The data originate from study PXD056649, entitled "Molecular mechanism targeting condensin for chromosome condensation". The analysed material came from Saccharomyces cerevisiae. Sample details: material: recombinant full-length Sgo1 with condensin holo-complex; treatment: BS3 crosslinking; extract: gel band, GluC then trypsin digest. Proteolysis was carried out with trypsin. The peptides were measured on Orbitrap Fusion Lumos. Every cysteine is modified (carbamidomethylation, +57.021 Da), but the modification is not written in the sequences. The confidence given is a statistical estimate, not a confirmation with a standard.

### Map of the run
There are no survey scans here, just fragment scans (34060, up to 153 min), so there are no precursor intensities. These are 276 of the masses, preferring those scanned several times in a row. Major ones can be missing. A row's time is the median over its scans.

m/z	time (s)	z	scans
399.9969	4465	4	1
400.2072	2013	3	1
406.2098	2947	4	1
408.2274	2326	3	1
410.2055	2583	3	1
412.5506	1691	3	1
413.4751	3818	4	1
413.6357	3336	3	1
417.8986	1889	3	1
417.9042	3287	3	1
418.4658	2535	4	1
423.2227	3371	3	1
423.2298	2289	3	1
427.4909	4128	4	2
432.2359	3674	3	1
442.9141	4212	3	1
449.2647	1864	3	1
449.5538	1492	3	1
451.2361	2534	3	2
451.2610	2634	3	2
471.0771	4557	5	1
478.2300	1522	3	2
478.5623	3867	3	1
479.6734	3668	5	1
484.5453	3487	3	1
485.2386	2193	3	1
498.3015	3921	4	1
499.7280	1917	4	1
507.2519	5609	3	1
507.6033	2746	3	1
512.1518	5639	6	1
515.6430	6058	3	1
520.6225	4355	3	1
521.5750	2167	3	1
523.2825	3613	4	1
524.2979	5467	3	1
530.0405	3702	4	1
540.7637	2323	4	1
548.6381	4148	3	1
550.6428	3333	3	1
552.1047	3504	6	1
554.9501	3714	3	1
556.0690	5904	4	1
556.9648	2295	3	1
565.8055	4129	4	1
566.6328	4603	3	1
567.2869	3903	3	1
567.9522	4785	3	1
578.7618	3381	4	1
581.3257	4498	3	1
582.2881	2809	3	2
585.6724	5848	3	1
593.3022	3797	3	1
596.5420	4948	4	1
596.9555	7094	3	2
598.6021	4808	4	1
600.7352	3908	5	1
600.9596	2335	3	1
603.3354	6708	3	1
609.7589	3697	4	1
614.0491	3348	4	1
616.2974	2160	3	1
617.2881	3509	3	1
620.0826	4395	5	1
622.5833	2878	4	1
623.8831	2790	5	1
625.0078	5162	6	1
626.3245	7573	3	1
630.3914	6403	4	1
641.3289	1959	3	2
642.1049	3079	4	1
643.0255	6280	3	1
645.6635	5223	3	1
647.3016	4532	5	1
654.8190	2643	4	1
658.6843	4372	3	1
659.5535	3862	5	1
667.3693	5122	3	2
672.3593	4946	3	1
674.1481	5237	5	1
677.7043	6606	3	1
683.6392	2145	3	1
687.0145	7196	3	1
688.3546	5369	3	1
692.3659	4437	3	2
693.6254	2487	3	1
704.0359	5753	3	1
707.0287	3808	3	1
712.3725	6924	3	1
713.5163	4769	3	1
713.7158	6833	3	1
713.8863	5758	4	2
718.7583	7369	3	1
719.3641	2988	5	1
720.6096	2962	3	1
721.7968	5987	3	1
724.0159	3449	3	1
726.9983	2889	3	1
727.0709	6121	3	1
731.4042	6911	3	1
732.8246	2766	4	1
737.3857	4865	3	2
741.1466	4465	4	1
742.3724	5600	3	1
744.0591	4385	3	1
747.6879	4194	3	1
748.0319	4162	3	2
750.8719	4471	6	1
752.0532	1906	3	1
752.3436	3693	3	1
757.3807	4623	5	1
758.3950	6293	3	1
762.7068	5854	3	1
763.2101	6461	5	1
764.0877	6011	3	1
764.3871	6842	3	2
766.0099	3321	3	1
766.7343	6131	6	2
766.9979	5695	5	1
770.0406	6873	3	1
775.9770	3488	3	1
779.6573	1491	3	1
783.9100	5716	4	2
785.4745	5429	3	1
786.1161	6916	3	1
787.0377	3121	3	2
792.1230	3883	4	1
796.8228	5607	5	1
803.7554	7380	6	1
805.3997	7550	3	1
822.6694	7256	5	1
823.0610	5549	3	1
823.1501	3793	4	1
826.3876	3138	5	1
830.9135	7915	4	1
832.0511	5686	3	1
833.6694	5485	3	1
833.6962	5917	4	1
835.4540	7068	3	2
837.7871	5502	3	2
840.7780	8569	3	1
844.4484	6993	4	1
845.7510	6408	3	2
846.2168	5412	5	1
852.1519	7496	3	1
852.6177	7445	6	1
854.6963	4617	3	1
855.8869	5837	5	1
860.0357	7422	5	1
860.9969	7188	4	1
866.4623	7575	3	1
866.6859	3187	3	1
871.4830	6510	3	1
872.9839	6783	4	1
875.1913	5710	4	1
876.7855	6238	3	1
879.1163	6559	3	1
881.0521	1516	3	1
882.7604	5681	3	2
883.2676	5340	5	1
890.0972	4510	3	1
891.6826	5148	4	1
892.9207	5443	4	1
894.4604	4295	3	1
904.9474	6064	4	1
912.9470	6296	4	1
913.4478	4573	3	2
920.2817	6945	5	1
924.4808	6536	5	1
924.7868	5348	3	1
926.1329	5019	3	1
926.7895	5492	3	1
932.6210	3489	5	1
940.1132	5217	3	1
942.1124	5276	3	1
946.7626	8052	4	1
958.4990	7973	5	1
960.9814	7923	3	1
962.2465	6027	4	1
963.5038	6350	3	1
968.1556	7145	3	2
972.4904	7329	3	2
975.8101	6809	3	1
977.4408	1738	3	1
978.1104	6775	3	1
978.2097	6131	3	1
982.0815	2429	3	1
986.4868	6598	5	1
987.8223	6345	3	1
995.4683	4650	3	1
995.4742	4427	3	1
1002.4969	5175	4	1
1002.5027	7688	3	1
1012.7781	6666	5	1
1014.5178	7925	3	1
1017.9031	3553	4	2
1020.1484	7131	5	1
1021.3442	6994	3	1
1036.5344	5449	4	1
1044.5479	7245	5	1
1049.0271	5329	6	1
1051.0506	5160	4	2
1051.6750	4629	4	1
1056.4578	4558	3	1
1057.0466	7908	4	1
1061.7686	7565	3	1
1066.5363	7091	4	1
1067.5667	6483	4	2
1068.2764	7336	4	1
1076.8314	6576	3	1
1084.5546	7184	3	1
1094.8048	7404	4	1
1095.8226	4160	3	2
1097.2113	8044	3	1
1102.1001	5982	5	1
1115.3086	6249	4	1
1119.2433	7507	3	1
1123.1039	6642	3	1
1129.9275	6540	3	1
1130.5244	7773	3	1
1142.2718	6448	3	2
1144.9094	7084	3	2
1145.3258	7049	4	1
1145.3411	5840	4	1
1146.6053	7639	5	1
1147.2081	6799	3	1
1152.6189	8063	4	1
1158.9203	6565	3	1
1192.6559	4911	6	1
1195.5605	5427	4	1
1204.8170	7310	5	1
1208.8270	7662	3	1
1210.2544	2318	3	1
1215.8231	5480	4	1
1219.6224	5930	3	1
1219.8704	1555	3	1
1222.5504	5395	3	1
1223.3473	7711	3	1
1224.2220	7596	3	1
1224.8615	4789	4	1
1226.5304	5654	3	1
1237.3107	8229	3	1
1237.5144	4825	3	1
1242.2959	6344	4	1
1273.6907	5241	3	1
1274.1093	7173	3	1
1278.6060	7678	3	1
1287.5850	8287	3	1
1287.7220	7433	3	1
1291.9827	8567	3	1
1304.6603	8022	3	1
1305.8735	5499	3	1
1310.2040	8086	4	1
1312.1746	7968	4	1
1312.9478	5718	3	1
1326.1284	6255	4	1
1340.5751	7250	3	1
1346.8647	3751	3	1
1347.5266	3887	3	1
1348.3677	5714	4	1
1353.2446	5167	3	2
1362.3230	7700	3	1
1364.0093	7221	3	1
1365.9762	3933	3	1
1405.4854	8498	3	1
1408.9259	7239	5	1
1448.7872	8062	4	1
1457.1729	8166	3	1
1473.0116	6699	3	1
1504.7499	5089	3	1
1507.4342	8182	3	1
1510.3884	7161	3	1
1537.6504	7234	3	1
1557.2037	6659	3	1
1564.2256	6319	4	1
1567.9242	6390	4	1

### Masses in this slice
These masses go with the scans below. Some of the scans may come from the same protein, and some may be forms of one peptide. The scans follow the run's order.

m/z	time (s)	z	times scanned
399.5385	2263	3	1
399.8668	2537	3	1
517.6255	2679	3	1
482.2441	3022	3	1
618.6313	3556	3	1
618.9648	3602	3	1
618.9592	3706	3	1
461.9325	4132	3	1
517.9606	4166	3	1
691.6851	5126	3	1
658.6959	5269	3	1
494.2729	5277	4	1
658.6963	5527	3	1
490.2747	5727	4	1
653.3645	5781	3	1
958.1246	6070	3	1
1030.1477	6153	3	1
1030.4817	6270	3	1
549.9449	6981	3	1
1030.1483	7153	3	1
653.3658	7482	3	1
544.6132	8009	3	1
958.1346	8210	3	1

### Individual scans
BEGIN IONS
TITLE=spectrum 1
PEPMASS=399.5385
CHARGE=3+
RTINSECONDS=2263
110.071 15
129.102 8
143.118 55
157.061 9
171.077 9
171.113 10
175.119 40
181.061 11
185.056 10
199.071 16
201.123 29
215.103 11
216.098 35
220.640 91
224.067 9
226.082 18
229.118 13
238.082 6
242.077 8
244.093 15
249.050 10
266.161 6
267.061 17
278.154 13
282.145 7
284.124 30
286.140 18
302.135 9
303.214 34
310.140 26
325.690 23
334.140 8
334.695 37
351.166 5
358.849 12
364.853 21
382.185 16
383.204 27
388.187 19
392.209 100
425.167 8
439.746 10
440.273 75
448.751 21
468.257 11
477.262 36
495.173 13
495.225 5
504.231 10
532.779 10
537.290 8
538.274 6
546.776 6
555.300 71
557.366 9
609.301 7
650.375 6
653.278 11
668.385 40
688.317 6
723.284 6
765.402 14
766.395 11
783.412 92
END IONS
Proposed sequence: NEGIDLDHKR, high, 99%
Protein: Structural maintenance of chromosomes protein 4 (SMC4, Q12267)
Matched peaks:
mz,ion
110.071,H immonium
143.118,int. GI-CO
171.113,int. GI
175.119,y1
201.123,int. ID-CO
216.098,a2
220.640,y3 2+
226.082,b2-H2O
229.118,int. ID
244.093,b2
266.161,int. HK
278.154,y4 2+
286.140,int. GID
303.214,y2
325.690,y5-H2O 2+
334.695,y5 2+
383.204,y6-H2O 2+
392.209,y6 2+
439.746,y7-H2O 2+
440.273,y3
448.751,y7 2+
468.257,y8-H2O 2+
477.262,y8 2+
532.779,y9-H2O 2+
537.290,y4-H2O
538.274,y4-NH3
555.300,y4
650.375,y5-H2O
668.385,y5
765.402,y6-H2O
783.412,y6

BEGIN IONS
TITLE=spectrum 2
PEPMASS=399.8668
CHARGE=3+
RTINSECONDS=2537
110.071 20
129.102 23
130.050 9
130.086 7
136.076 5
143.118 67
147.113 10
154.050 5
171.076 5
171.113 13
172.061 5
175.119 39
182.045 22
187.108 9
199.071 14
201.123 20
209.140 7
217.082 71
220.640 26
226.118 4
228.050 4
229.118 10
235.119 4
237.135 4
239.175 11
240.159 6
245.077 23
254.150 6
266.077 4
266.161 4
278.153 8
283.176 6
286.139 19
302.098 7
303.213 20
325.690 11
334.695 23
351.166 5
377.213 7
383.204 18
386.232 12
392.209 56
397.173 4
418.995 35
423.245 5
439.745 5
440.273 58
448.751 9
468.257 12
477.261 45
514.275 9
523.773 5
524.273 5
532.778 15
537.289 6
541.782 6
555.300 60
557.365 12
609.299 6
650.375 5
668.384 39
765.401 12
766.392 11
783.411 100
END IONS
Compared with scan 1, this peptide measures about 0.98 Da heavier. Recurring here: scan 1's y4, y4 2+, y5, y5 2+, y6, y6 2+, y7 2+ and y8 2+. Shifted by that mass: scan 1's b2 to 245.077.
Proposed sequence: N[Deamidated]EGIDLDHKR, high, 99%
Protein: Structural maintenance of chromosomes protein 4 (SMC4, Q12267)
Matched peaks:
mz,ion
110.071,H immonium
143.118,int. GI-CO
171.113,int. GI
175.119,y1
201.123,int. ID-CO
217.082,a2
220.640,y3 2+
228.050,b2-NH3
229.118,int. ID
245.077,b2
266.161,int. HK
278.153,y4 2+
286.139,int. GID
302.098,b3
303.213,y2
325.690,y5-H2O 2+
334.695,y5 2+
383.204,y6-H2O 2+
392.209,y6 2+
397.173,b4-H2O
423.245,y3-NH3
439.745,y7-H2O 2+
440.273,y3
448.751,y7 2+
468.257,y8-H2O 2+
477.261,y8 2+
532.778,y9-H2O 2+
537.289,y4-H2O
541.782,y9 2+
555.300,y4
650.375,y5-H2O
668.384,y5
765.401,y6-H2O
783.411,y6

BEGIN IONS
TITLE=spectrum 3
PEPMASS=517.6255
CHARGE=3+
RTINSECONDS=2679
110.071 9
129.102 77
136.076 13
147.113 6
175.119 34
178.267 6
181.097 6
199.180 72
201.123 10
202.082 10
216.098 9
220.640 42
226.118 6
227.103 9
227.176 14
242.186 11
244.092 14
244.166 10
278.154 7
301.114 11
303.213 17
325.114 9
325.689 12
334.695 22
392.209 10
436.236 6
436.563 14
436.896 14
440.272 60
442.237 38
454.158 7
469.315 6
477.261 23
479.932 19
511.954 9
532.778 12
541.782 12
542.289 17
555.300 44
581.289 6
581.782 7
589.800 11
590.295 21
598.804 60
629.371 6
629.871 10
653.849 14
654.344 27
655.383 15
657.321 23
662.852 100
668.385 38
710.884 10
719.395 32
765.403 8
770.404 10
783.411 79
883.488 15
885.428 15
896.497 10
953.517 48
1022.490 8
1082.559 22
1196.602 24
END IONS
Against scan 1, the neutral mass is about 354.26 Da heavier. Recurring here: that scan's y3 2+, y4, y4 2+, y5, y5 2+, y6, y6 2+ and y8 2+.
Proposed sequence: LLKNEGIDLDHKR, high, 99%
Protein: Structural maintenance of chromosomes protein 4 (SMC4, Q12267)
Matched peaks:
mz,ion
110.071,H immonium
175.119,y1
199.180,a2
216.098,int. NE-CO
220.640,y3 2+
227.176,b2
242.186,int. LK
244.092,int. NE
278.154,y4 2+
301.114,int. NEG
303.213,y2
325.689,y5-H2O 2+
334.695,y5 2+
392.209,y6 2+
440.272,y3
442.237,y11 3+
469.315,b4
477.261,y8 2+
479.932,y12 3+
511.954,parent-NH3 3+
532.778,y9-H2O 2+
541.782,y9 2+
555.300,y4
589.800,y10-H2O 2+
590.295,y10-NH3 2+
598.804,y10 2+
653.849,y11-H2O 2+
654.344,y11-NH3 2+
655.383,b6
662.852,y11 2+
668.385,y5
710.884,y12-NH3 2+
719.395,y12 2+
765.403,y6-H2O
783.411,y6
883.488,b8
896.497,y7
953.517,y8
1082.559,y9
1196.602,y10

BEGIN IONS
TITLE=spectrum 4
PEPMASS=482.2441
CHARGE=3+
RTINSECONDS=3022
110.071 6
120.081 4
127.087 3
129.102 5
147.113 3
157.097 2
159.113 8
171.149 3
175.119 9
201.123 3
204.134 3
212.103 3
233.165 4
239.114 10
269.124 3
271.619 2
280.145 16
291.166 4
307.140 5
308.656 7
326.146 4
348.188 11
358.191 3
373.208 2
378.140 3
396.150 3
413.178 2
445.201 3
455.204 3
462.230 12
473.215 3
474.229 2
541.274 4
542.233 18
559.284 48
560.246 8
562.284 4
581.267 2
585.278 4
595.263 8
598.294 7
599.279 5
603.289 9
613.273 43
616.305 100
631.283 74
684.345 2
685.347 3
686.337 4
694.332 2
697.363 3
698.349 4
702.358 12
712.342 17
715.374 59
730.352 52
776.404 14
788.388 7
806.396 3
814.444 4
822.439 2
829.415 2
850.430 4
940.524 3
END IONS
Proposed sequence: HTSFSAVVGPNGSGK, high, 99%
Protein: Structural maintenance of chromosomes protein 4 (SMC4, Q12267)
Matched peaks:
mz,ion
110.071,H immonium
120.081,F immonium
129.102,y1-H2O
147.113,y1
157.097,int. VG
204.134,y2
212.103,int. PN
239.114,b2
269.124,int. GPN
271.619,b5-H2O 2+
280.145,y6 2+
291.166,y3
307.140,b6-H2O 2+
308.656,y7 2+
326.146,b3
348.188,y4
358.191,y8 2+
413.178,int. PNGSG
445.201,y5-NH3
455.204,b4-H2O
462.230,y5
473.215,b4
541.274,y6-H2O
542.233,b5-H2O
559.284,y6
560.246,b5
598.294,y7-H2O
599.279,y7-NH3
603.289,a6
613.273,b6-H2O
616.305,y7
631.283,b6
697.363,y8-H2O
698.349,y8-NH3
702.358,a7
712.342,b7-H2O
715.374,y8
730.352,b7
814.444,y9
829.415,b8

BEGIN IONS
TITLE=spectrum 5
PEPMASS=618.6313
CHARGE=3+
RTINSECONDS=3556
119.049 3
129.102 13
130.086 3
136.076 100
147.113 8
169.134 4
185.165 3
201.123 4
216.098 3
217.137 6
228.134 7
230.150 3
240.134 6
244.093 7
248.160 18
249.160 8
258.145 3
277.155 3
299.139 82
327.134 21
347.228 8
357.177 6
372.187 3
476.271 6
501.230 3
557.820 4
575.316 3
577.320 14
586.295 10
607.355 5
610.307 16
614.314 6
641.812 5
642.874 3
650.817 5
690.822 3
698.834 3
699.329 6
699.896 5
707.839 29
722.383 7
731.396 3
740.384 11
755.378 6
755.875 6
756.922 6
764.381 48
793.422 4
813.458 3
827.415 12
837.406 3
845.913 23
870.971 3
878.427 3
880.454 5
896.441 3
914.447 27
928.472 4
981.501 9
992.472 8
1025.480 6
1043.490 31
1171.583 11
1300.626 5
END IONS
Proposed sequence: YYINEKESSYTEVTK, high, 99%
Protein: Structural maintenance of chromosomes protein 4 (SMC4, Q12267)
Matched peaks:
mz,ion
129.102,y1-H2O
130.086,y1-NH3
136.076,Y immonium
147.113,y1
201.123,int. VT
216.098,int. NE-CO
228.134,int. IN
230.150,y2-H2O
240.134,int. EK-H2O
244.093,int. NE
248.160,y2
249.160,int. YI-CO
258.145,int. EK
277.155,int. YI
299.139,a2
327.134,b2
347.228,y3
357.177,int. INE
372.187,int. NEK
476.271,y4
501.230,int. NEKE
577.320,y5
586.295,y10 2+
641.812,y11-H2O 2+
650.817,y11 2+
698.834,y12-H2O 2+
699.329,y12-NH3 2+
707.839,y12 2+
740.384,y6
755.378,y13-H2O 2+
755.875,y13-H2O 2+ iso1
764.381,y13 2+
827.415,y7
837.406,y14-NH3 2+
845.913,y14 2+
896.441,y8-H2O
914.447,y8
1025.480,y9-H2O
1043.490,y9
1171.583,y10
1300.626,y11

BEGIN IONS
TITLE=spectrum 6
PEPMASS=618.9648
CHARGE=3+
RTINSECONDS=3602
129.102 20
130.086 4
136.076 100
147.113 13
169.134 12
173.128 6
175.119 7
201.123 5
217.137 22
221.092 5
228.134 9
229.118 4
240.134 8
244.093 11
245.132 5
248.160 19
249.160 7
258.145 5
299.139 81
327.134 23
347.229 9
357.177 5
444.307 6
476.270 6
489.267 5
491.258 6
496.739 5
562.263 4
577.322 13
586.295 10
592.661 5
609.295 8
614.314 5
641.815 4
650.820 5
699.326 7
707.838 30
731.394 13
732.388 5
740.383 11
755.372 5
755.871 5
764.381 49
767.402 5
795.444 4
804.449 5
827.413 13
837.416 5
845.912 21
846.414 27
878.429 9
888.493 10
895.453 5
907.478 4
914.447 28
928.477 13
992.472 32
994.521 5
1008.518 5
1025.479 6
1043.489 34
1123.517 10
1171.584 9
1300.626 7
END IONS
Proposed sequence: YYINEKESSYTEVTK selected as M+1, high, 99%
Protein: Structural maintenance of chromosomes protein 4 (SMC4, Q12267)
Matched peaks:
mz,ion
129.102,y1-H2O
130.086,y1-NH3
136.076,Y immonium
147.113,y1
173.128,int. VT-CO
201.123,int. VT
228.134,int. IN
229.118,int. EV
240.134,int. EK-H2O
244.093,int. NE
248.160,y2
258.145,int. EK
299.139,a2
327.134,b2
347.229,y3
357.177,int. INE
476.270,y4
577.322,y5
586.295,y10 2+
641.815,y11-H2O 2+
650.820,y11 2+
699.326,y12-NH3 2+
707.838,y12 2+
740.383,y6
755.372,y13-H2O 2+
755.871,y13-NH3 2+
764.381,y13 2+
827.413,y7
845.912,y14 2+
846.414,y14 2+ iso1
914.447,y8
1025.479,y9-H2O
1043.489,y9
1171.584,y10
1300.626,y11

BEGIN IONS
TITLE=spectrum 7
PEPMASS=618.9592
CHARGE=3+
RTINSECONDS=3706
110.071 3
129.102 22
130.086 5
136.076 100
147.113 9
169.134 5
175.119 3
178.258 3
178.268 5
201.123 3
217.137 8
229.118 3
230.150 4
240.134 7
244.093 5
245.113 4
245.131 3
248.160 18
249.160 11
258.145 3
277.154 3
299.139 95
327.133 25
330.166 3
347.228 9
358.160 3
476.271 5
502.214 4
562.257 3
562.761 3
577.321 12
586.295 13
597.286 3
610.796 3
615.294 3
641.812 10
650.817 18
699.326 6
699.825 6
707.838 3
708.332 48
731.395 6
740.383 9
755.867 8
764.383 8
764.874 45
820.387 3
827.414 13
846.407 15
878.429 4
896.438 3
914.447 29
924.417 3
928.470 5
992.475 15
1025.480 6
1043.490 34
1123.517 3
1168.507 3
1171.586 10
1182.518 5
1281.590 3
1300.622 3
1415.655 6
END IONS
Compared with scan 5, this peptide measures about 0.98 Da heavier. The peaks in common include scan 5's y6, y7, y8, y9, y10, y10 2+, y11 and y11 2+. Shifted by that mass, divided by the ion's charge: that scan's y12 2+ to 708.332, y13 2+ to 764.874, y14 2+ to 846.407.
Proposed sequence: YYIN[Deamidated]EKESSYTEVTK, high, 99%
Protein: Structural maintenance of chromosomes protein 4 (SMC4, Q12267)
Matched peaks:
mz,ion
129.102,y1-H2O
130.086,y1-NH3
136.076,Y immonium
147.113,y1
201.123,int. VT
229.118,int. IN[Deamidated]
230.150,y2-H2O
240.134,int. EK-H2O
248.160,y2
249.160,int. YI-CO
258.145,int. EK
277.154,int. YI
299.139,a2
327.133,b2
330.166,int. TEV
347.228,y3
358.160,int. IN[Deamidated]E
476.271,y4
502.214,int. N[Deamidated]EKE
577.321,y5
586.295,y10 2+
641.812,y11-H2O 2+
650.817,y11 2+
699.326,y12-H2O 2+
699.825,y12-H2O 2+ iso1
708.332,y12 2+
740.383,y6
755.867,y13-H2O 2+
764.874,y13 2+
827.414,y7
846.407,y14 2+
896.438,y8-H2O
914.447,y8
1025.480,y9-H2O
1043.490,y9
1171.586,y10
1300.622,y11
1415.655,y12

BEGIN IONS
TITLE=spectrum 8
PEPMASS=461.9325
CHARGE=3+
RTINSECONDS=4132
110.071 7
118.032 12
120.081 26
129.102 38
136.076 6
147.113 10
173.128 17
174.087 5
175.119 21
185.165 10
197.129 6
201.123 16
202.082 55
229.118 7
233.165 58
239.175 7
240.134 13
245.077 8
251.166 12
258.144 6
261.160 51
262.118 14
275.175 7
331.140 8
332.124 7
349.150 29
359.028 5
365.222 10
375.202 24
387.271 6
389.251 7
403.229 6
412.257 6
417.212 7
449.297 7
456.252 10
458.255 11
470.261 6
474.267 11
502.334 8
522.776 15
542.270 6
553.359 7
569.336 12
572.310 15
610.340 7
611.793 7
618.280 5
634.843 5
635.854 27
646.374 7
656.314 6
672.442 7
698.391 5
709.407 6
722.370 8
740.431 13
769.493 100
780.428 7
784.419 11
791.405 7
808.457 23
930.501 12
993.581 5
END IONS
Proposed sequence: IDEEKPGLIITR, high, 99%
Protein: Structural maintenance of chromosomes protein 4 (SMC4, Q12267)
Matched peaks:
mz,ion
175.119,y1
201.123,a2
229.118,b2
389.251,y3
449.297,y8 2+
502.334,y4
569.336,y10-H2O 2+
635.854,y11 2+
672.442,y6
769.493,y7

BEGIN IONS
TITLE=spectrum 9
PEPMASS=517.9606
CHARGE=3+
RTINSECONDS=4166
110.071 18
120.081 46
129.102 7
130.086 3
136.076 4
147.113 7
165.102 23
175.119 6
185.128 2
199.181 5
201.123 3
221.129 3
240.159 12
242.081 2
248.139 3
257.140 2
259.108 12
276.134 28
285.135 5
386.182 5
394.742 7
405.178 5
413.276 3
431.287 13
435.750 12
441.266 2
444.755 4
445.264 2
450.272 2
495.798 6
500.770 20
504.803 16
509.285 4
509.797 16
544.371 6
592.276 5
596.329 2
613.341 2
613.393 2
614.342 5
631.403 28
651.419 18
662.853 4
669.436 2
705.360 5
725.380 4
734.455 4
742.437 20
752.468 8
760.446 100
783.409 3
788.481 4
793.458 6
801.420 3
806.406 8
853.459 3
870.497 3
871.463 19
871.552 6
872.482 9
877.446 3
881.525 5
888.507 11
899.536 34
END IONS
Proposed sequence: LLKNEGIDLDHKR selected as M+1, low, 40%
Protein: Structural maintenance of chromosomes protein 4 (SMC4, Q12267), if the peptide is right
Matched peaks:
mz,ion
110.071,H immonium
175.119,y1
199.181,a2
662.853,y11 2+
783.409,y6

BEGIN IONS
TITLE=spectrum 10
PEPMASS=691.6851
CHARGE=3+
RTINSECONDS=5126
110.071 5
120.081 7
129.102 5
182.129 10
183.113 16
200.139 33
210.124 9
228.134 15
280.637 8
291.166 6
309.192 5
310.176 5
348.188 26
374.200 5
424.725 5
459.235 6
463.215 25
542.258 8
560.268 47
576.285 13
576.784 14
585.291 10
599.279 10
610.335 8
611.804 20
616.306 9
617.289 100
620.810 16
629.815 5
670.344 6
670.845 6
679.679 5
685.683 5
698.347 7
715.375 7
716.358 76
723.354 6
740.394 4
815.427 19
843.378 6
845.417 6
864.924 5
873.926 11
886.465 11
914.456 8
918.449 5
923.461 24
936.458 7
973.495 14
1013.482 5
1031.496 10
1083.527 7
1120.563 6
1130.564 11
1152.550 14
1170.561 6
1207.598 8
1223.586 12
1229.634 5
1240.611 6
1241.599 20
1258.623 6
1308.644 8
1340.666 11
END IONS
Proposed sequence: QVVGPFHTSFSAVVGPN[Deamidated]GSGK, high, 99%
Protein: Structural maintenance of chromosomes protein 4 (SMC4, Q12267)
Matched peaks:
mz,ion
110.071,H immonium
120.081,F immonium
129.102,y1-H2O
200.139,a2
210.124,b2-H2O
228.134,b2
280.637,y6 2+
291.166,y3
309.192,b3-H2O
310.176,b3-NH3
348.188,y4
374.200,b7-H2O 2+
424.725,b8-H2O 2+
463.215,y5
542.258,y6-H2O
560.268,y6
585.291,b11-H2O 2+
599.279,y7-H2O
610.335,b6-H2O
617.289,y7
620.810,b12-H2O 2+
629.815,b12 2+
670.344,b13-H2O 2+
670.845,b13-H2O 2+ iso1
685.683,parent-H2O 3+
698.347,y8-H2O
716.358,y8
723.354,y15 2+
815.427,y9
845.417,y17 2+
864.924,y18-H2O 2+
873.926,y18 2+
886.465,y10
914.456,y19-H2O 2+
923.461,y19 2+
936.458,b9-NH3
973.495,y11
1083.527,b10-NH3
1120.563,y12
1170.561,b11-NH3
1207.598,y13
1240.611,b12-H2O
1241.599,b12-NH3
1258.623,b12
1308.644,y14
1340.666,b13-NH3

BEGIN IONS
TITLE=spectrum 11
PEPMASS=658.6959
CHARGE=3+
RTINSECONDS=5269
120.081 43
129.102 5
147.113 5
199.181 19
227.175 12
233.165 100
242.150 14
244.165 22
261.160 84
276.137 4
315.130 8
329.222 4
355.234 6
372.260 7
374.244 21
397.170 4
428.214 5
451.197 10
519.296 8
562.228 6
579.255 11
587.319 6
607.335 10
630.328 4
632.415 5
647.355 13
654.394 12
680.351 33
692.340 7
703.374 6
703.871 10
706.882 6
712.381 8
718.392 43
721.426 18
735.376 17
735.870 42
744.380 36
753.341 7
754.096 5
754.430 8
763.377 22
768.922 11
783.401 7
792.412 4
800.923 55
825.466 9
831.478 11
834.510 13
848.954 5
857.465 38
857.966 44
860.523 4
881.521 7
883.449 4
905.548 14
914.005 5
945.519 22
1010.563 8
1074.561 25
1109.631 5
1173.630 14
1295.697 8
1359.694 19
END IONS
Proposed sequence: FLILQGEVENIAQM[Oxidation]KPK, high, 99%
Protein: Structural maintenance of chromosomes protein 4 (SMC4, Q12267)
Matched peaks:
mz,ion
120.081,F immonium
129.102,y1-H2O
147.113,y1
199.181,int. LI-CO
227.175,int. LI
233.165,a2
242.150,int. LQ
244.165,y2
261.160,b2
276.137,int. M[Oxidation]K
315.130,int. QGE
355.234,y3-NH3
372.260,y3
374.244,b3
428.214,int. LQGE
519.296,y4
587.319,y10 2+
630.328,y5-NH3
647.355,y5
654.394,b6-H2O
680.351,y12 2+
712.381,y13-CH4SO 2+
718.392,y6
735.376,y13-H2O 2+
735.870,y13-NH3 2+
744.380,y13 2+
768.922,y14-CH4SO 2+
792.412,y14-NH3 2+
800.923,y14 2+
825.466,y15-CH4SO 2+
831.478,y7
848.954,y15-NH3 2+
857.465,y15 2+
857.966,y15 2+ iso1
881.521,y8-CH4SO
914.005,y16 2+
945.519,y8
1010.563,y9-CH4SO
1074.561,y9
1109.631,y10-CH4SO
1173.630,y10
1295.697,y12-CH4SO
1359.694,y12

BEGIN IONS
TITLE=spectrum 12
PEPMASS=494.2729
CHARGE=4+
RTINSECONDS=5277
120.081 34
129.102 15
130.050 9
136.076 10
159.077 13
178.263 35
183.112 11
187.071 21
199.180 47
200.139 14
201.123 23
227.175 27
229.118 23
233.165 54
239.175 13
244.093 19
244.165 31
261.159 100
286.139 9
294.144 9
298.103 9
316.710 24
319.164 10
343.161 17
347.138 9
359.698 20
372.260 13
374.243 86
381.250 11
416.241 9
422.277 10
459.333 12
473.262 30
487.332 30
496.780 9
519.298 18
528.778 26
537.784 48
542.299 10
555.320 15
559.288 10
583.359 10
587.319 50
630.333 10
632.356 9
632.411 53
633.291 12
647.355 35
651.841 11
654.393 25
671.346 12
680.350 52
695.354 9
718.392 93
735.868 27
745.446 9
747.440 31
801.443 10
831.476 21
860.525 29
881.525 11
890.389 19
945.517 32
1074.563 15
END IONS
The same neutral mass as scan 11, at another charge and at about the same time. The peaks in common include scan 11's y4, y5, y6, y7, y8, y9, y10 2+ and y12 2+.
Proposed sequence: FLILQGEVENIAQM[Oxidation]KPK, high, 99%
Protein: Structural maintenance of chromosomes protein 4 (SMC4, Q12267)
Matched peaks:
mz,ion
120.081,F immonium
129.102,y1-H2O
159.077,int. GE-CO
187.071,int. GE
199.180,int. LI-CO
201.123,int. EV-CO
227.175,int. LI
229.118,int. EV
233.165,a2
244.093,int. EN
244.165,y2
261.159,b2
286.139,int. GEV
343.161,int. VEN
347.138,int. AQM[Oxidation]
359.698,y6 2+
372.260,y3
374.243,b3
416.241,y7 2+
459.333,a4
473.262,y8 2+
487.332,b4
519.298,y4
528.778,y9-H2O 2+
537.784,y9 2+
555.320,y10-CH4SO 2+
583.359,y5-CH4SO
587.319,y10 2+
630.333,y5-NH3
647.355,y5
651.841,y11 2+
654.393,b6-H2O
671.346,y12-H2O 2+
680.350,y12 2+
718.392,y6
735.868,y13-NH3 2+
801.443,b7
831.476,y7
881.525,y8-CH4SO
945.517,y8
1074.563,y9

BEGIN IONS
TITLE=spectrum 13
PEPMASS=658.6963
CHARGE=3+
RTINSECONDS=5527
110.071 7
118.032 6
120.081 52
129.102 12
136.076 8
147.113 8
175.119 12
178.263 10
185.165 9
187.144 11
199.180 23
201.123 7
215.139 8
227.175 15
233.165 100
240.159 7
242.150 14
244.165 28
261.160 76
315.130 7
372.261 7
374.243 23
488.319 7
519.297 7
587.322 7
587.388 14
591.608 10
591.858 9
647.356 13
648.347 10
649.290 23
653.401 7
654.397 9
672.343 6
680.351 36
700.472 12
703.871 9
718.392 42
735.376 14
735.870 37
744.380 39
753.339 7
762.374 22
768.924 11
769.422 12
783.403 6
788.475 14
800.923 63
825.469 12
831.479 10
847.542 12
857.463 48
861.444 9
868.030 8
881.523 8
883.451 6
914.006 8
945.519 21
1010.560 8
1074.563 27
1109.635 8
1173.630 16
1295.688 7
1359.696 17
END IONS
Same precursor as scan 11, but 4 min later. The peaks in common include scan 11's y10, y10 2+, y12, y12 2+, y13 2+, y14 2+, y15 2+ and y16 2+.
Proposed sequence: FLILQGEVENIAQM[Oxidation]KPK, high, 99%
Protein: Structural maintenance of chromosomes protein 4 (SMC4, Q12267)
Matched peaks:
mz,ion
120.081,F immonium
129.102,y1-H2O
147.113,y1
199.180,int. LI-CO
227.175,int. LI
233.165,a2
242.150,int. LQ
244.165,y2
261.160,b2
315.130,int. QGE
372.261,y3
374.243,b3
519.297,y4
587.322,y10 2+
647.356,y5
654.397,b6-H2O
680.351,y12 2+
718.392,y6
735.376,y13-H2O 2+
735.870,y13-NH3 2+
744.380,y13 2+
768.924,y14-CH4SO 2+
769.422,y14-CH4SO 2+ iso1
800.923,y14 2+
825.469,y15-CH4SO 2+
831.479,y7
857.463,y15 2+
881.523,y8-CH4SO
914.006,y16 2+
945.519,y8
1010.560,y9-CH4SO
1074.563,y9
1109.635,y10-CH4SO
1173.630,y10
1295.688,y12-CH4SO
1359.696,y12

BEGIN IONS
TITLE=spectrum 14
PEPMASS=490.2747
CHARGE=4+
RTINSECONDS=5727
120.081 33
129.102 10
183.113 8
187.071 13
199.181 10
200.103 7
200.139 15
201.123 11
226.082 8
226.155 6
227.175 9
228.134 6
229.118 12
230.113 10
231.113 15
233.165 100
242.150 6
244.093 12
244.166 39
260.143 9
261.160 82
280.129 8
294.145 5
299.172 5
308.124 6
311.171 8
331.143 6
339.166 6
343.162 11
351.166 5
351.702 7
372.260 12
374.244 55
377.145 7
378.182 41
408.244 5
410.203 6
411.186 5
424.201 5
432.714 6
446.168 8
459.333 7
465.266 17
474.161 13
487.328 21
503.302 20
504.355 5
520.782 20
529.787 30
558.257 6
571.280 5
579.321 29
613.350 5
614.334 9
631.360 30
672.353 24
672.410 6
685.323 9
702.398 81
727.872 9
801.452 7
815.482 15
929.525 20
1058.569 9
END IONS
Compared with scan 12, this peptide measures about 15.99 Da lighter. Shared peaks include scan 12's b2, b3, b4, b7, y2 and y3. Shifted by that mass, divided by the ion's charge: that scan's y4 to 503.302, y5 to 631.360, y6 to 702.398, y6 2+ to 351.702, y7 to 815.482.
Proposed sequence: FLILQGEVENIAQMKPK, high, 99%
Protein: Structural maintenance of chromosomes protein 4 (SMC4, Q12267)
Matched peaks:
mz,ion
120.081,F immonium
129.102,y1-H2O
187.071,int. GE
199.181,int. LI-CO
200.103,int. AQ
200.139,int. NI-CO
201.123,int. EV-CO
226.082,int. EN-H2O
226.155,y2-H2O
227.175,int. LI
228.134,int. NI
229.118,int. EV
233.165,a2
242.150,int. LQ
244.093,int. EN
244.166,y2
260.143,int. MK
261.160,b2
299.172,int. LQG
331.143,int. AQM
343.162,int. VEN
351.702,y6 2+
372.260,y3
374.244,b3
408.244,y7 2+
459.333,a4
465.266,y8 2+
487.328,b4
503.302,y4
520.782,y9-H2O 2+
529.787,y9 2+
579.321,y10 2+
614.334,y5-NH3
631.360,y5
672.353,y12 2+
672.410,b6
702.398,y6
727.872,y13-NH3 2+
801.452,b7
815.482,y7
929.525,y8
1058.569,y9

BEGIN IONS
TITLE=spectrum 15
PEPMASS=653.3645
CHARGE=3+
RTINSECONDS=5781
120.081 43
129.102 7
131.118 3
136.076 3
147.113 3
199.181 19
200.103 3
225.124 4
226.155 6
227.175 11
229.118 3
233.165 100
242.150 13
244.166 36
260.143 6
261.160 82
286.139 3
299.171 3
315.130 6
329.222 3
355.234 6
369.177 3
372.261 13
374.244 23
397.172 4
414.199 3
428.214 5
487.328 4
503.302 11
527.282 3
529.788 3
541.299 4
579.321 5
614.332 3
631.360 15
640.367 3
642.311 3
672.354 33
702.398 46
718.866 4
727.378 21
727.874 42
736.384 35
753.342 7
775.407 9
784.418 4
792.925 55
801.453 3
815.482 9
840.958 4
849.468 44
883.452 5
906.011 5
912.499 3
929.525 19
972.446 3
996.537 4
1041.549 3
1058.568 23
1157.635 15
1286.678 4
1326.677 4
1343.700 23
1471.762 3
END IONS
The same neutral mass as scan 14, at another charge. The peaks in common include scan 14's y5, y6, y7, y8, y9, y9 2+, y10 2+ and y12 2+.
Proposed sequence: FLILQGEVENIAQMKPK, high, 99%
Protein: Structural maintenance of chromosomes protein 4 (SMC4, Q12267)
Matched peaks:
mz,ion
120.081,F immonium
129.102,y1-H2O
147.113,y1
199.181,int. LI-CO
200.103,int. AQ
226.155,y2-H2O
227.175,int. LI
229.118,int. EV
233.165,a2
242.150,int. LQ
244.166,y2
260.143,int. MK
261.160,b2
286.139,int. GEV
299.171,int. LQG
315.130,int. QGE
355.234,y3-NH3
372.261,y3
374.244,b3
414.199,int. QGEV
428.214,int. LQGE
487.328,b4
503.302,y4
529.788,y9 2+
579.321,y10 2+
614.332,y5-NH3
631.360,y5
672.354,y12 2+
702.398,y6
727.378,y13-H2O 2+
727.874,y13-NH3 2+
736.384,y13 2+
784.418,b7-NH3
792.925,y14 2+
801.453,b7
815.482,y7
840.958,y15-NH3 2+
849.468,y15 2+
906.011,y16 2+
912.499,y8-NH3
929.525,y8
1041.549,y9-NH3
1058.568,y9
1157.635,y10
1286.678,y11
1326.677,y12-NH3
1343.700,y12
1471.762,y13

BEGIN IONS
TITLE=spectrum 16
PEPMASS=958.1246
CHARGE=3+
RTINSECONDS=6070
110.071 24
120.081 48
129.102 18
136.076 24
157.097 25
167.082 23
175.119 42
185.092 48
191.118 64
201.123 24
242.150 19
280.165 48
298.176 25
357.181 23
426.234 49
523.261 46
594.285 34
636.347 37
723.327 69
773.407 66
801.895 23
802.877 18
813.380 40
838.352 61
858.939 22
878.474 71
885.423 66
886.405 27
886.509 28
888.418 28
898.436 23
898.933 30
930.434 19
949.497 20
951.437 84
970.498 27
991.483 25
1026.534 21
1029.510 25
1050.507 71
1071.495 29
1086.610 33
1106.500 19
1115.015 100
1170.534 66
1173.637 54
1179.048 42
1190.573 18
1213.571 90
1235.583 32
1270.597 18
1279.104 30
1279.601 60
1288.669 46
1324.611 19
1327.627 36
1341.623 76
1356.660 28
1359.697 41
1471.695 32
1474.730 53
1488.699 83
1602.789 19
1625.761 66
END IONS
Proposed sequence: AFPSLQSCSVAVHFQYVIDESSGTSR, high, 99%
Protein: Structural maintenance of chromosomes protein 4 (SMC4, Q12267)
Matched peaks:
mz,ion
110.071,H immonium
120.081,F immonium
136.076,Y immonium
157.097,int. PS-CO
167.082,int. PS-H2O
175.119,y1
185.092,int. PS
191.118,a2
201.123,int. SL
242.150,int. LQ
280.165,int. PSL-H2O
298.176,int. PSL
426.234,int. PSLQ
594.285,y6
723.327,y7
813.380,y14 2+
838.352,y8
885.423,y24 3+
898.436,y16 2+
898.933,y16 2+ iso1
951.437,y9
991.483,y18 2+
1050.507,y10
1071.495,y19 2+
1106.500,y20-NH3 2+
1115.015,y20 2+
1170.534,y21-NH3 2+
1179.048,y21 2+
1213.571,y11
1235.583,y22 2+
1270.597,y23-NH3 2+
1279.104,y23 2+
1279.601,y23 2+ iso1
1324.611,y12-NH3
1327.627,y24 2+
1341.623,y12
1488.699,y13
1625.761,y14

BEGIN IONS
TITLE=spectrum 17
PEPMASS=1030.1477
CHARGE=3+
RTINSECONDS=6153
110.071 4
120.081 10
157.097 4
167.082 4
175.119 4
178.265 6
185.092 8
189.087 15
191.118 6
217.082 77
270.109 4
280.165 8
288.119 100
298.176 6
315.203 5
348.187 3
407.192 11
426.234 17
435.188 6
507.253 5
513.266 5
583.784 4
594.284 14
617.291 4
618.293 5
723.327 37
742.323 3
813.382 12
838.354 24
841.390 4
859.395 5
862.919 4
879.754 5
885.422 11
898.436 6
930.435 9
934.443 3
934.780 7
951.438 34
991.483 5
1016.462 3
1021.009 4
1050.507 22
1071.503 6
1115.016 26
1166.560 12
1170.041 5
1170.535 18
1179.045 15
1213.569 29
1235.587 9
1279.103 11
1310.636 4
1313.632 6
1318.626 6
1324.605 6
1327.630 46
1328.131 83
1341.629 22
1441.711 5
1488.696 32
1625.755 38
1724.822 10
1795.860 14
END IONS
Against scan 16, this peptide measures about 216.07 Da heavier. Recurring here: that scan's y16 2+, y18 2+, y19 2+, y20 2+, y21 2+, y22 2+, y23 2+ and y24 2+.
Proposed sequence: SEAFPSLQSCSVAVHFQYVIDESSGTSR, high, 99%
Protein: Structural maintenance of chromosomes protein 4 (SMC4, Q12267)
Matched peaks:
mz,ion
110.071,H immonium
120.081,F immonium
157.097,int. PS-CO
167.082,int. PS-H2O
175.119,y1
185.092,int. PS
189.087,a2
217.082,b2
270.109,b3-H2O
280.165,int. PSL-H2O
288.119,b3
298.176,int. PSL
407.192,a4
426.234,int. PSLQ
435.188,b4
507.253,y5
513.266,int. PSLQS
594.284,y6
723.327,y7
813.382,y14 2+
838.354,y8
862.919,y15 2+
898.436,y16 2+
934.443,y25 3+
934.780,y25 3+ iso1
951.438,y9
991.483,y18 2+
1050.507,y10
1071.503,y19 2+
1115.016,y20 2+
1170.041,y21-H2O 2+
1170.535,y21-NH3 2+
1179.045,y21 2+
1213.569,y11
1235.587,y22 2+
1279.103,y23 2+
1318.626,y24-H2O 2+
1324.605,y12-NH3
1327.630,y24 2+
1328.131,y24 2+ iso1
1341.629,y12
1488.696,y13
1625.755,y14
1724.822,y15
1795.860,y16

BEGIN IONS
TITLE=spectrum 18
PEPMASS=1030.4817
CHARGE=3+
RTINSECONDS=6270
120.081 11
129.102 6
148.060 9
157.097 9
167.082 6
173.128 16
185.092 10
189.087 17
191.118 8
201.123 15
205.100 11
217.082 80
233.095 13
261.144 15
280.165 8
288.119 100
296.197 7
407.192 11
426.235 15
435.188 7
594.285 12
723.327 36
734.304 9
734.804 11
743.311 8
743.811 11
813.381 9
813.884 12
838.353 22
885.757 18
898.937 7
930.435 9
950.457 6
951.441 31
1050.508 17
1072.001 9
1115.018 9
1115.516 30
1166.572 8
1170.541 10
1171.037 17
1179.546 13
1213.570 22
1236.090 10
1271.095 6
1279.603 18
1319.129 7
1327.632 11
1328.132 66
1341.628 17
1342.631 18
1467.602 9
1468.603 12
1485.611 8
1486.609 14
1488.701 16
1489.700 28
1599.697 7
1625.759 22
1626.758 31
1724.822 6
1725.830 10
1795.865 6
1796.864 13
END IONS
Against scan 17, this peptide measures about 1.00 Da heavier. The peaks in common include that scan's b3, b4, y6, y7, y8, y9, y10 and y11. Shifted by that mass, divided by the ion's charge: scan 17's y12 to 1342.631, y13 to 1489.700, y14 to 1626.758, y14 2+ to 813.884, y15 to 1725.830.
Proposed sequence: SEAFPSLQSCSVAVHFQ[Deamidated]YVIDESSGTSR, fairly high, 95%
Protein: Structural maintenance of chromosomes protein 4 (SMC4, Q12267)
Matched peaks:
mz,ion
120.081,F immonium
157.097,int. PS-CO
167.082,int. PS-H2O
173.128,int. SL-CO
185.092,int. PS
189.087,a2
201.123,int. SL
217.082,b2
288.119,b3
407.192,a4
426.235,int. PSLQ
435.188,b4
594.285,y6
723.327,y7
813.884,y14 2+
838.353,y8
898.937,y16 2+
930.435,b9-NH3
951.441,y9
1050.508,y10
1072.001,y19 2+
1115.516,y20 2+
1170.541,y21-H2O 2+
1171.037,y21-NH3 2+
1179.546,y21 2+
1213.570,y11
1236.090,y22 2+
1271.095,y23-NH3 2+
1279.603,y23 2+
1319.129,y24-H2O 2+
1328.132,y24 2+
1342.631,y12
1489.700,y13
1626.758,y14
1725.830,y15
1796.864,y16

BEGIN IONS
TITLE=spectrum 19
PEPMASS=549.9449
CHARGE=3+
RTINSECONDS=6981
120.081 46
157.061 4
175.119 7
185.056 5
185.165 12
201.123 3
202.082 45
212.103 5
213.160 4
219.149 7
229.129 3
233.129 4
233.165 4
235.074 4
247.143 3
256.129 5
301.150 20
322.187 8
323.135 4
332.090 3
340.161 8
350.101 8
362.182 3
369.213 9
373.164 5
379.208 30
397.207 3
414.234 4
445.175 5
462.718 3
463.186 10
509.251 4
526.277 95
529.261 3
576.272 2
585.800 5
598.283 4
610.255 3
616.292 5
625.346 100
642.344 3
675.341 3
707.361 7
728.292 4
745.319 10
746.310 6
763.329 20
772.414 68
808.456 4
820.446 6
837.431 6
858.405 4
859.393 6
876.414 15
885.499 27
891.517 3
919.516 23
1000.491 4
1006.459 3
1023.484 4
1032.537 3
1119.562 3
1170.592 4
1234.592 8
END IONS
Proposed sequence: SNVIDSM[Oxidation]LFVFGFR, high, 99%
Protein: Structural maintenance of chromosomes protein 4 (SMC4, Q12267)
Matched peaks:
mz,ion
120.081,F immonium
175.119,y1
185.056,b2-NH3
185.165,int. VI-CO
202.082,b2
213.160,int. VI
219.149,int. FV-CO
235.074,int. SM[Oxidation]
247.143,int. FV
301.150,b3
322.187,y2
332.090,int. DSM[Oxidation]-H2O
350.101,int. DSM[Oxidation]
362.182,y3-NH3
379.208,y3
397.207,b4-NH3
414.234,b4
463.186,int. IDSM[Oxidation]
509.251,y4-NH3
526.277,y4
529.261,b5
598.283,b6-H2O
616.292,b6
625.346,y5
745.319,b7-H2O
763.329,b7
772.414,y6
858.405,b8-H2O
859.393,b8-NH3
876.414,b8
885.499,y7
1006.459,b9-NH3
1023.484,b9
1032.537,y8
1119.562,y9
1170.592,y10-CH4SO
1234.592,y10

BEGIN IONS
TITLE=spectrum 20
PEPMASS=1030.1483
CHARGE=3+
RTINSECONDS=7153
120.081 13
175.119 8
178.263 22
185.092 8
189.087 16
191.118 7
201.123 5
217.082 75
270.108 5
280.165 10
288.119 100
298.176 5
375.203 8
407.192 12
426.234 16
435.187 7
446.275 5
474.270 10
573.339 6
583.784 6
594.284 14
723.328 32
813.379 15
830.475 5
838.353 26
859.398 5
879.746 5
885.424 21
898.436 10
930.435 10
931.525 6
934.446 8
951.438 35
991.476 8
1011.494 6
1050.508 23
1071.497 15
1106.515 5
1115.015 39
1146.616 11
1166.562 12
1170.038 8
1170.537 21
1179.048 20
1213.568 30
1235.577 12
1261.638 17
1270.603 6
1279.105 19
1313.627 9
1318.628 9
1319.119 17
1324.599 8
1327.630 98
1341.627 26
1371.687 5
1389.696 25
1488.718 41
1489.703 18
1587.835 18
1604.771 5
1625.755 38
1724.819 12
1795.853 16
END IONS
The same precursor as scan 17, but 17 min later. Recurring here: that scan's y18 2+, y19 2+, y20 2+, y21 2+, y22 2+, y23 2+, y24 2+ and y25 3+.
Proposed sequence: SEAFPSLQSCSVAVHFQYVIDESSGTSR, high, 99%
Protein: Structural maintenance of chromosomes protein 4 (SMC4, Q12267)
Matched peaks:
mz,ion
120.081,F immonium
175.119,y1
185.092,int. PS
189.087,a2
201.123,int. SL
217.082,b2
270.108,b3-H2O
280.165,int. PSL-H2O
288.119,b3
298.176,int. PSL
407.192,a4
426.234,int. PSLQ
435.187,b4
594.284,y6
723.328,y7
813.379,y14 2+
838.353,y8
898.436,y16 2+
934.446,y25 3+
951.438,y9
991.476,y18 2+
1050.508,y10
1071.497,y19 2+
1115.015,y20 2+
1170.038,y21-H2O 2+
1170.537,y21-NH3 2+
1179.048,y21 2+
1213.568,y11
1235.577,y22 2+
1279.105,y23 2+
1318.628,y24-H2O 2+
1319.119,y24-NH3 2+
1324.599,y12-NH3
1327.630,y24 2+
1341.627,y12
1625.755,y14
1724.819,y15
1795.853,y16

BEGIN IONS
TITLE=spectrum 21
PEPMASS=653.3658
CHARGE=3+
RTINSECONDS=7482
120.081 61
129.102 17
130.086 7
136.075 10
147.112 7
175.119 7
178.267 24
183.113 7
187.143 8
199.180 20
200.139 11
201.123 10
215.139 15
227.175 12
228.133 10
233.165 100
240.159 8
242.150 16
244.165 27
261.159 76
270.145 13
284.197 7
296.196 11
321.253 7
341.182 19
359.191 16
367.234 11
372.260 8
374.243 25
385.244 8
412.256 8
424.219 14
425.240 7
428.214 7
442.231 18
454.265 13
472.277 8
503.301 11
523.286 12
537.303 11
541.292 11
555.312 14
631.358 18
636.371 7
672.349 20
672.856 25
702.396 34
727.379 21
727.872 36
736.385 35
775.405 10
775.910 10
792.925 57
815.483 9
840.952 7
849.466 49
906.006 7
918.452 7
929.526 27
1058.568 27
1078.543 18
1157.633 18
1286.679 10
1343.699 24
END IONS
Same precursor as scan 15, but 28 min later. Recurring here: scan 15's y10, y11, y12, y12 2+, y13 2+, y14 2+, y15 2+ and y16 2+.
Proposed sequence: FLILQGEVENIAQMKPK, high, 99%
Protein: Structural maintenance of chromosomes protein 4 (SMC4, Q12267)
Matched peaks:
mz,ion
120.081,F immonium
129.102,y1-H2O
130.086,y1-NH3
147.112,y1
199.180,int. LI-CO
200.139,int. NI-CO
227.175,int. LI
228.133,int. NI
233.165,a2
242.150,int. LQ
244.165,y2
261.159,b2
372.260,y3
374.243,b3
412.256,int. ILQG
428.214,int. LQGE
503.301,y4
631.358,y5
672.349,y12 2+
672.856,y12 2+ iso1
702.396,y6
727.379,y13-H2O 2+
727.872,y13-NH3 2+
736.385,y13 2+
792.925,y14 2+
815.483,y7
840.952,y15-NH3 2+
849.466,y15 2+
906.006,y16 2+
929.526,y8
1058.568,y9
1157.633,y10
1286.679,y11
1343.699,y12

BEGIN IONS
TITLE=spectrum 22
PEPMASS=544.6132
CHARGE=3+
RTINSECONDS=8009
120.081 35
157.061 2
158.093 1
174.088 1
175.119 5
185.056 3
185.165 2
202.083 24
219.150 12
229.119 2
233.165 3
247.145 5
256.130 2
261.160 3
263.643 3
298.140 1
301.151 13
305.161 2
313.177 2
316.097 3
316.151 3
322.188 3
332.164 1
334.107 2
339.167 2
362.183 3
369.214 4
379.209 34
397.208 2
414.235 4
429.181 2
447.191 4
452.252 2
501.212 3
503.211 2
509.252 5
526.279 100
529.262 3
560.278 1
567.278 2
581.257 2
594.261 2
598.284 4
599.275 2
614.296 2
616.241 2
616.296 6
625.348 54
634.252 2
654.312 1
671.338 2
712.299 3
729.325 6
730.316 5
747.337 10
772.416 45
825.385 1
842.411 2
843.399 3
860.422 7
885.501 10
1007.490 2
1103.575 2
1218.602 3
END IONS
Against scan 19, the neutral mass is about 16.00 Da lighter. The peaks in common include that scan's b6, y1, y2, y3, y4, y5, y6 and y7. Moved by the same mass: scan 19's b7 to 747.337, b8 to 860.422, b9 to 1007.490, y9 to 1103.575, y10 to 1218.602.
Proposed sequence: SNVIDSMLFVFGFR, high, 99%
Protein: Structural maintenance of chromosomes protein 4 (SMC4, Q12267)
Matched peaks:
mz,ion
120.081,F immonium
158.093,y1-NH3
174.088,a2
175.119,y1
185.056,b2-NH3
202.083,b2
219.150,int. FV-CO
229.119,int. ID
233.165,int. LF-CO
247.145,int. FV
261.160,int. LF
263.643,y4 2+
298.140,int. IDS-H2O
301.151,b3
305.161,y2-NH3
313.177,y5 2+
316.097,int. DSM-H2O
316.151,int. IDS
322.188,y2
332.164,int. SML
334.107,int. DSM
362.183,y3-NH3
379.209,y3
397.208,b4-NH3
414.235,b4
447.191,int. IDSM
509.252,y4-NH3
526.279,y4
529.262,b5
598.284,b6-H2O
599.275,b6-NH3
616.296,b6
625.348,y5
729.325,b7-H2O
730.316,b7-NH3
747.337,b7
772.416,y6
842.411,b8-H2O
843.399,b8-NH3
860.422,b8
885.501,y7
1007.490,b9
1103.575,y9
1218.602,y10

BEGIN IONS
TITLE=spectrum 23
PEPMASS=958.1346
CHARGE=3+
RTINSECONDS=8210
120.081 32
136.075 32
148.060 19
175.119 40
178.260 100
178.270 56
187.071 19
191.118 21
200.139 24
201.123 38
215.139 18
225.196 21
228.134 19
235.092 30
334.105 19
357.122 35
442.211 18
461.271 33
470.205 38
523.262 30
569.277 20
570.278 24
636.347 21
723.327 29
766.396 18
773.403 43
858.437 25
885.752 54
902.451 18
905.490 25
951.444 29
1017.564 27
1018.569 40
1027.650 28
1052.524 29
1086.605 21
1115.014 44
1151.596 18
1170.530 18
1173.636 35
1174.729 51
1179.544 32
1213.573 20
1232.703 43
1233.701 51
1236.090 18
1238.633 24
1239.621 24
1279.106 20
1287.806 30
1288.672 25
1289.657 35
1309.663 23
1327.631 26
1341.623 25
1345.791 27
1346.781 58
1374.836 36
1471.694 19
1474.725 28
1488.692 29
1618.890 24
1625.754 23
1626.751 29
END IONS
The same precursor as scan 16, but 36 min later. Recurring here: that scan's y9, y11, y12, y13, y14, y20 2+, y23 2+ and y24 2+.
Proposed sequence: AFPSLQSCSVAVHFQYVIDESSGTSR, fairly high, 90%
Protein: Structural maintenance of chromosomes protein 4 (SMC4, Q12267)
Matched peaks:
mz,ion
120.081,F immonium
136.075,Y immonium
175.119,y1
191.118,a2
723.327,y7
951.444,y9
1115.014,y20 2+
1170.530,y21-NH3 2+
1213.573,y11
1279.106,y23 2+
1327.631,y24 2+
1341.623,y12
1488.692,y13
1625.754,y14
1626.751,y14 iso1

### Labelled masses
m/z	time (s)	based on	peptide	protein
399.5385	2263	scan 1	NEGIDLDHKR	SMC4
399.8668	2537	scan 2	N[Deamidated]EGIDLDHKR	SMC4
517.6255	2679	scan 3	LLKNEGIDLDHKR	SMC4
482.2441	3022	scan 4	HTSFSAVVGPNGSGK	SMC4
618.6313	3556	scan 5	YYINEKESSYTEVTK	SMC4
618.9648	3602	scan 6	YYINEKESSYTEVTK selected as M+1	SMC4
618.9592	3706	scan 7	YYIN[Deamidated]EKESSYTEVTK	SMC4
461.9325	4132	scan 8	IDEEKPGLIITR	SMC4
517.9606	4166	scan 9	LLKNEGIDLDHKR selected as M+1 (only a guess)	SMC4, if the peptide is right
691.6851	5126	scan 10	QVVGPFHTSFSAVVGPN[Deamidated]GSGK	SMC4
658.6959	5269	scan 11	FLILQGEVENIAQM[Oxidation]KPK	SMC4
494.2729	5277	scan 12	FLILQGEVENIAQM[Oxidation]KPK	SMC4
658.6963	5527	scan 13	FLILQGEVENIAQM[Oxidation]KPK	SMC4
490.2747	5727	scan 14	FLILQGEVENIAQMKPK	SMC4
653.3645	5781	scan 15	FLILQGEVENIAQMKPK	SMC4
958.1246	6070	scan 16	AFPSLQSCSVAVHFQYVIDESSGTSR	SMC4
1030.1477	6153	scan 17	SEAFPSLQSCSVAVHFQYVIDESSGTSR	SMC4
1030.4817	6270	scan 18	SEAFPSLQSCSVAVHFQ[Deamidated]YVIDESSGTSR	SMC4
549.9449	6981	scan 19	SNVIDSM[Oxidation]LFVFGFR	SMC4
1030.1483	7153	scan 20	SEAFPSLQSCSVAVHFQYVIDESSGTSR	SMC4
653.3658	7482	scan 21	FLILQGEVENIAQMKPK	SMC4
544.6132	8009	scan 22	SNVIDSMLFVFGFR	SMC4
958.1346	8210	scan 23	AFPSLQSCSVAVHFQYVIDESSGTSR	SMC4

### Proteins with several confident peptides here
- Scans 1, 2, 3, 4, 5, 6, 7, 8, 10, 11, 12, 13, 14, 15, 16, 17, 18, 19, 20, 21, 22 and 23: 10 peptides of Structural maintenance of chromosomes protein 4 (SMC4, Q12267). These scans cover residues 171-205, 221-260 and 270-314 of its 1418 residues. Scan 9 may belong here too.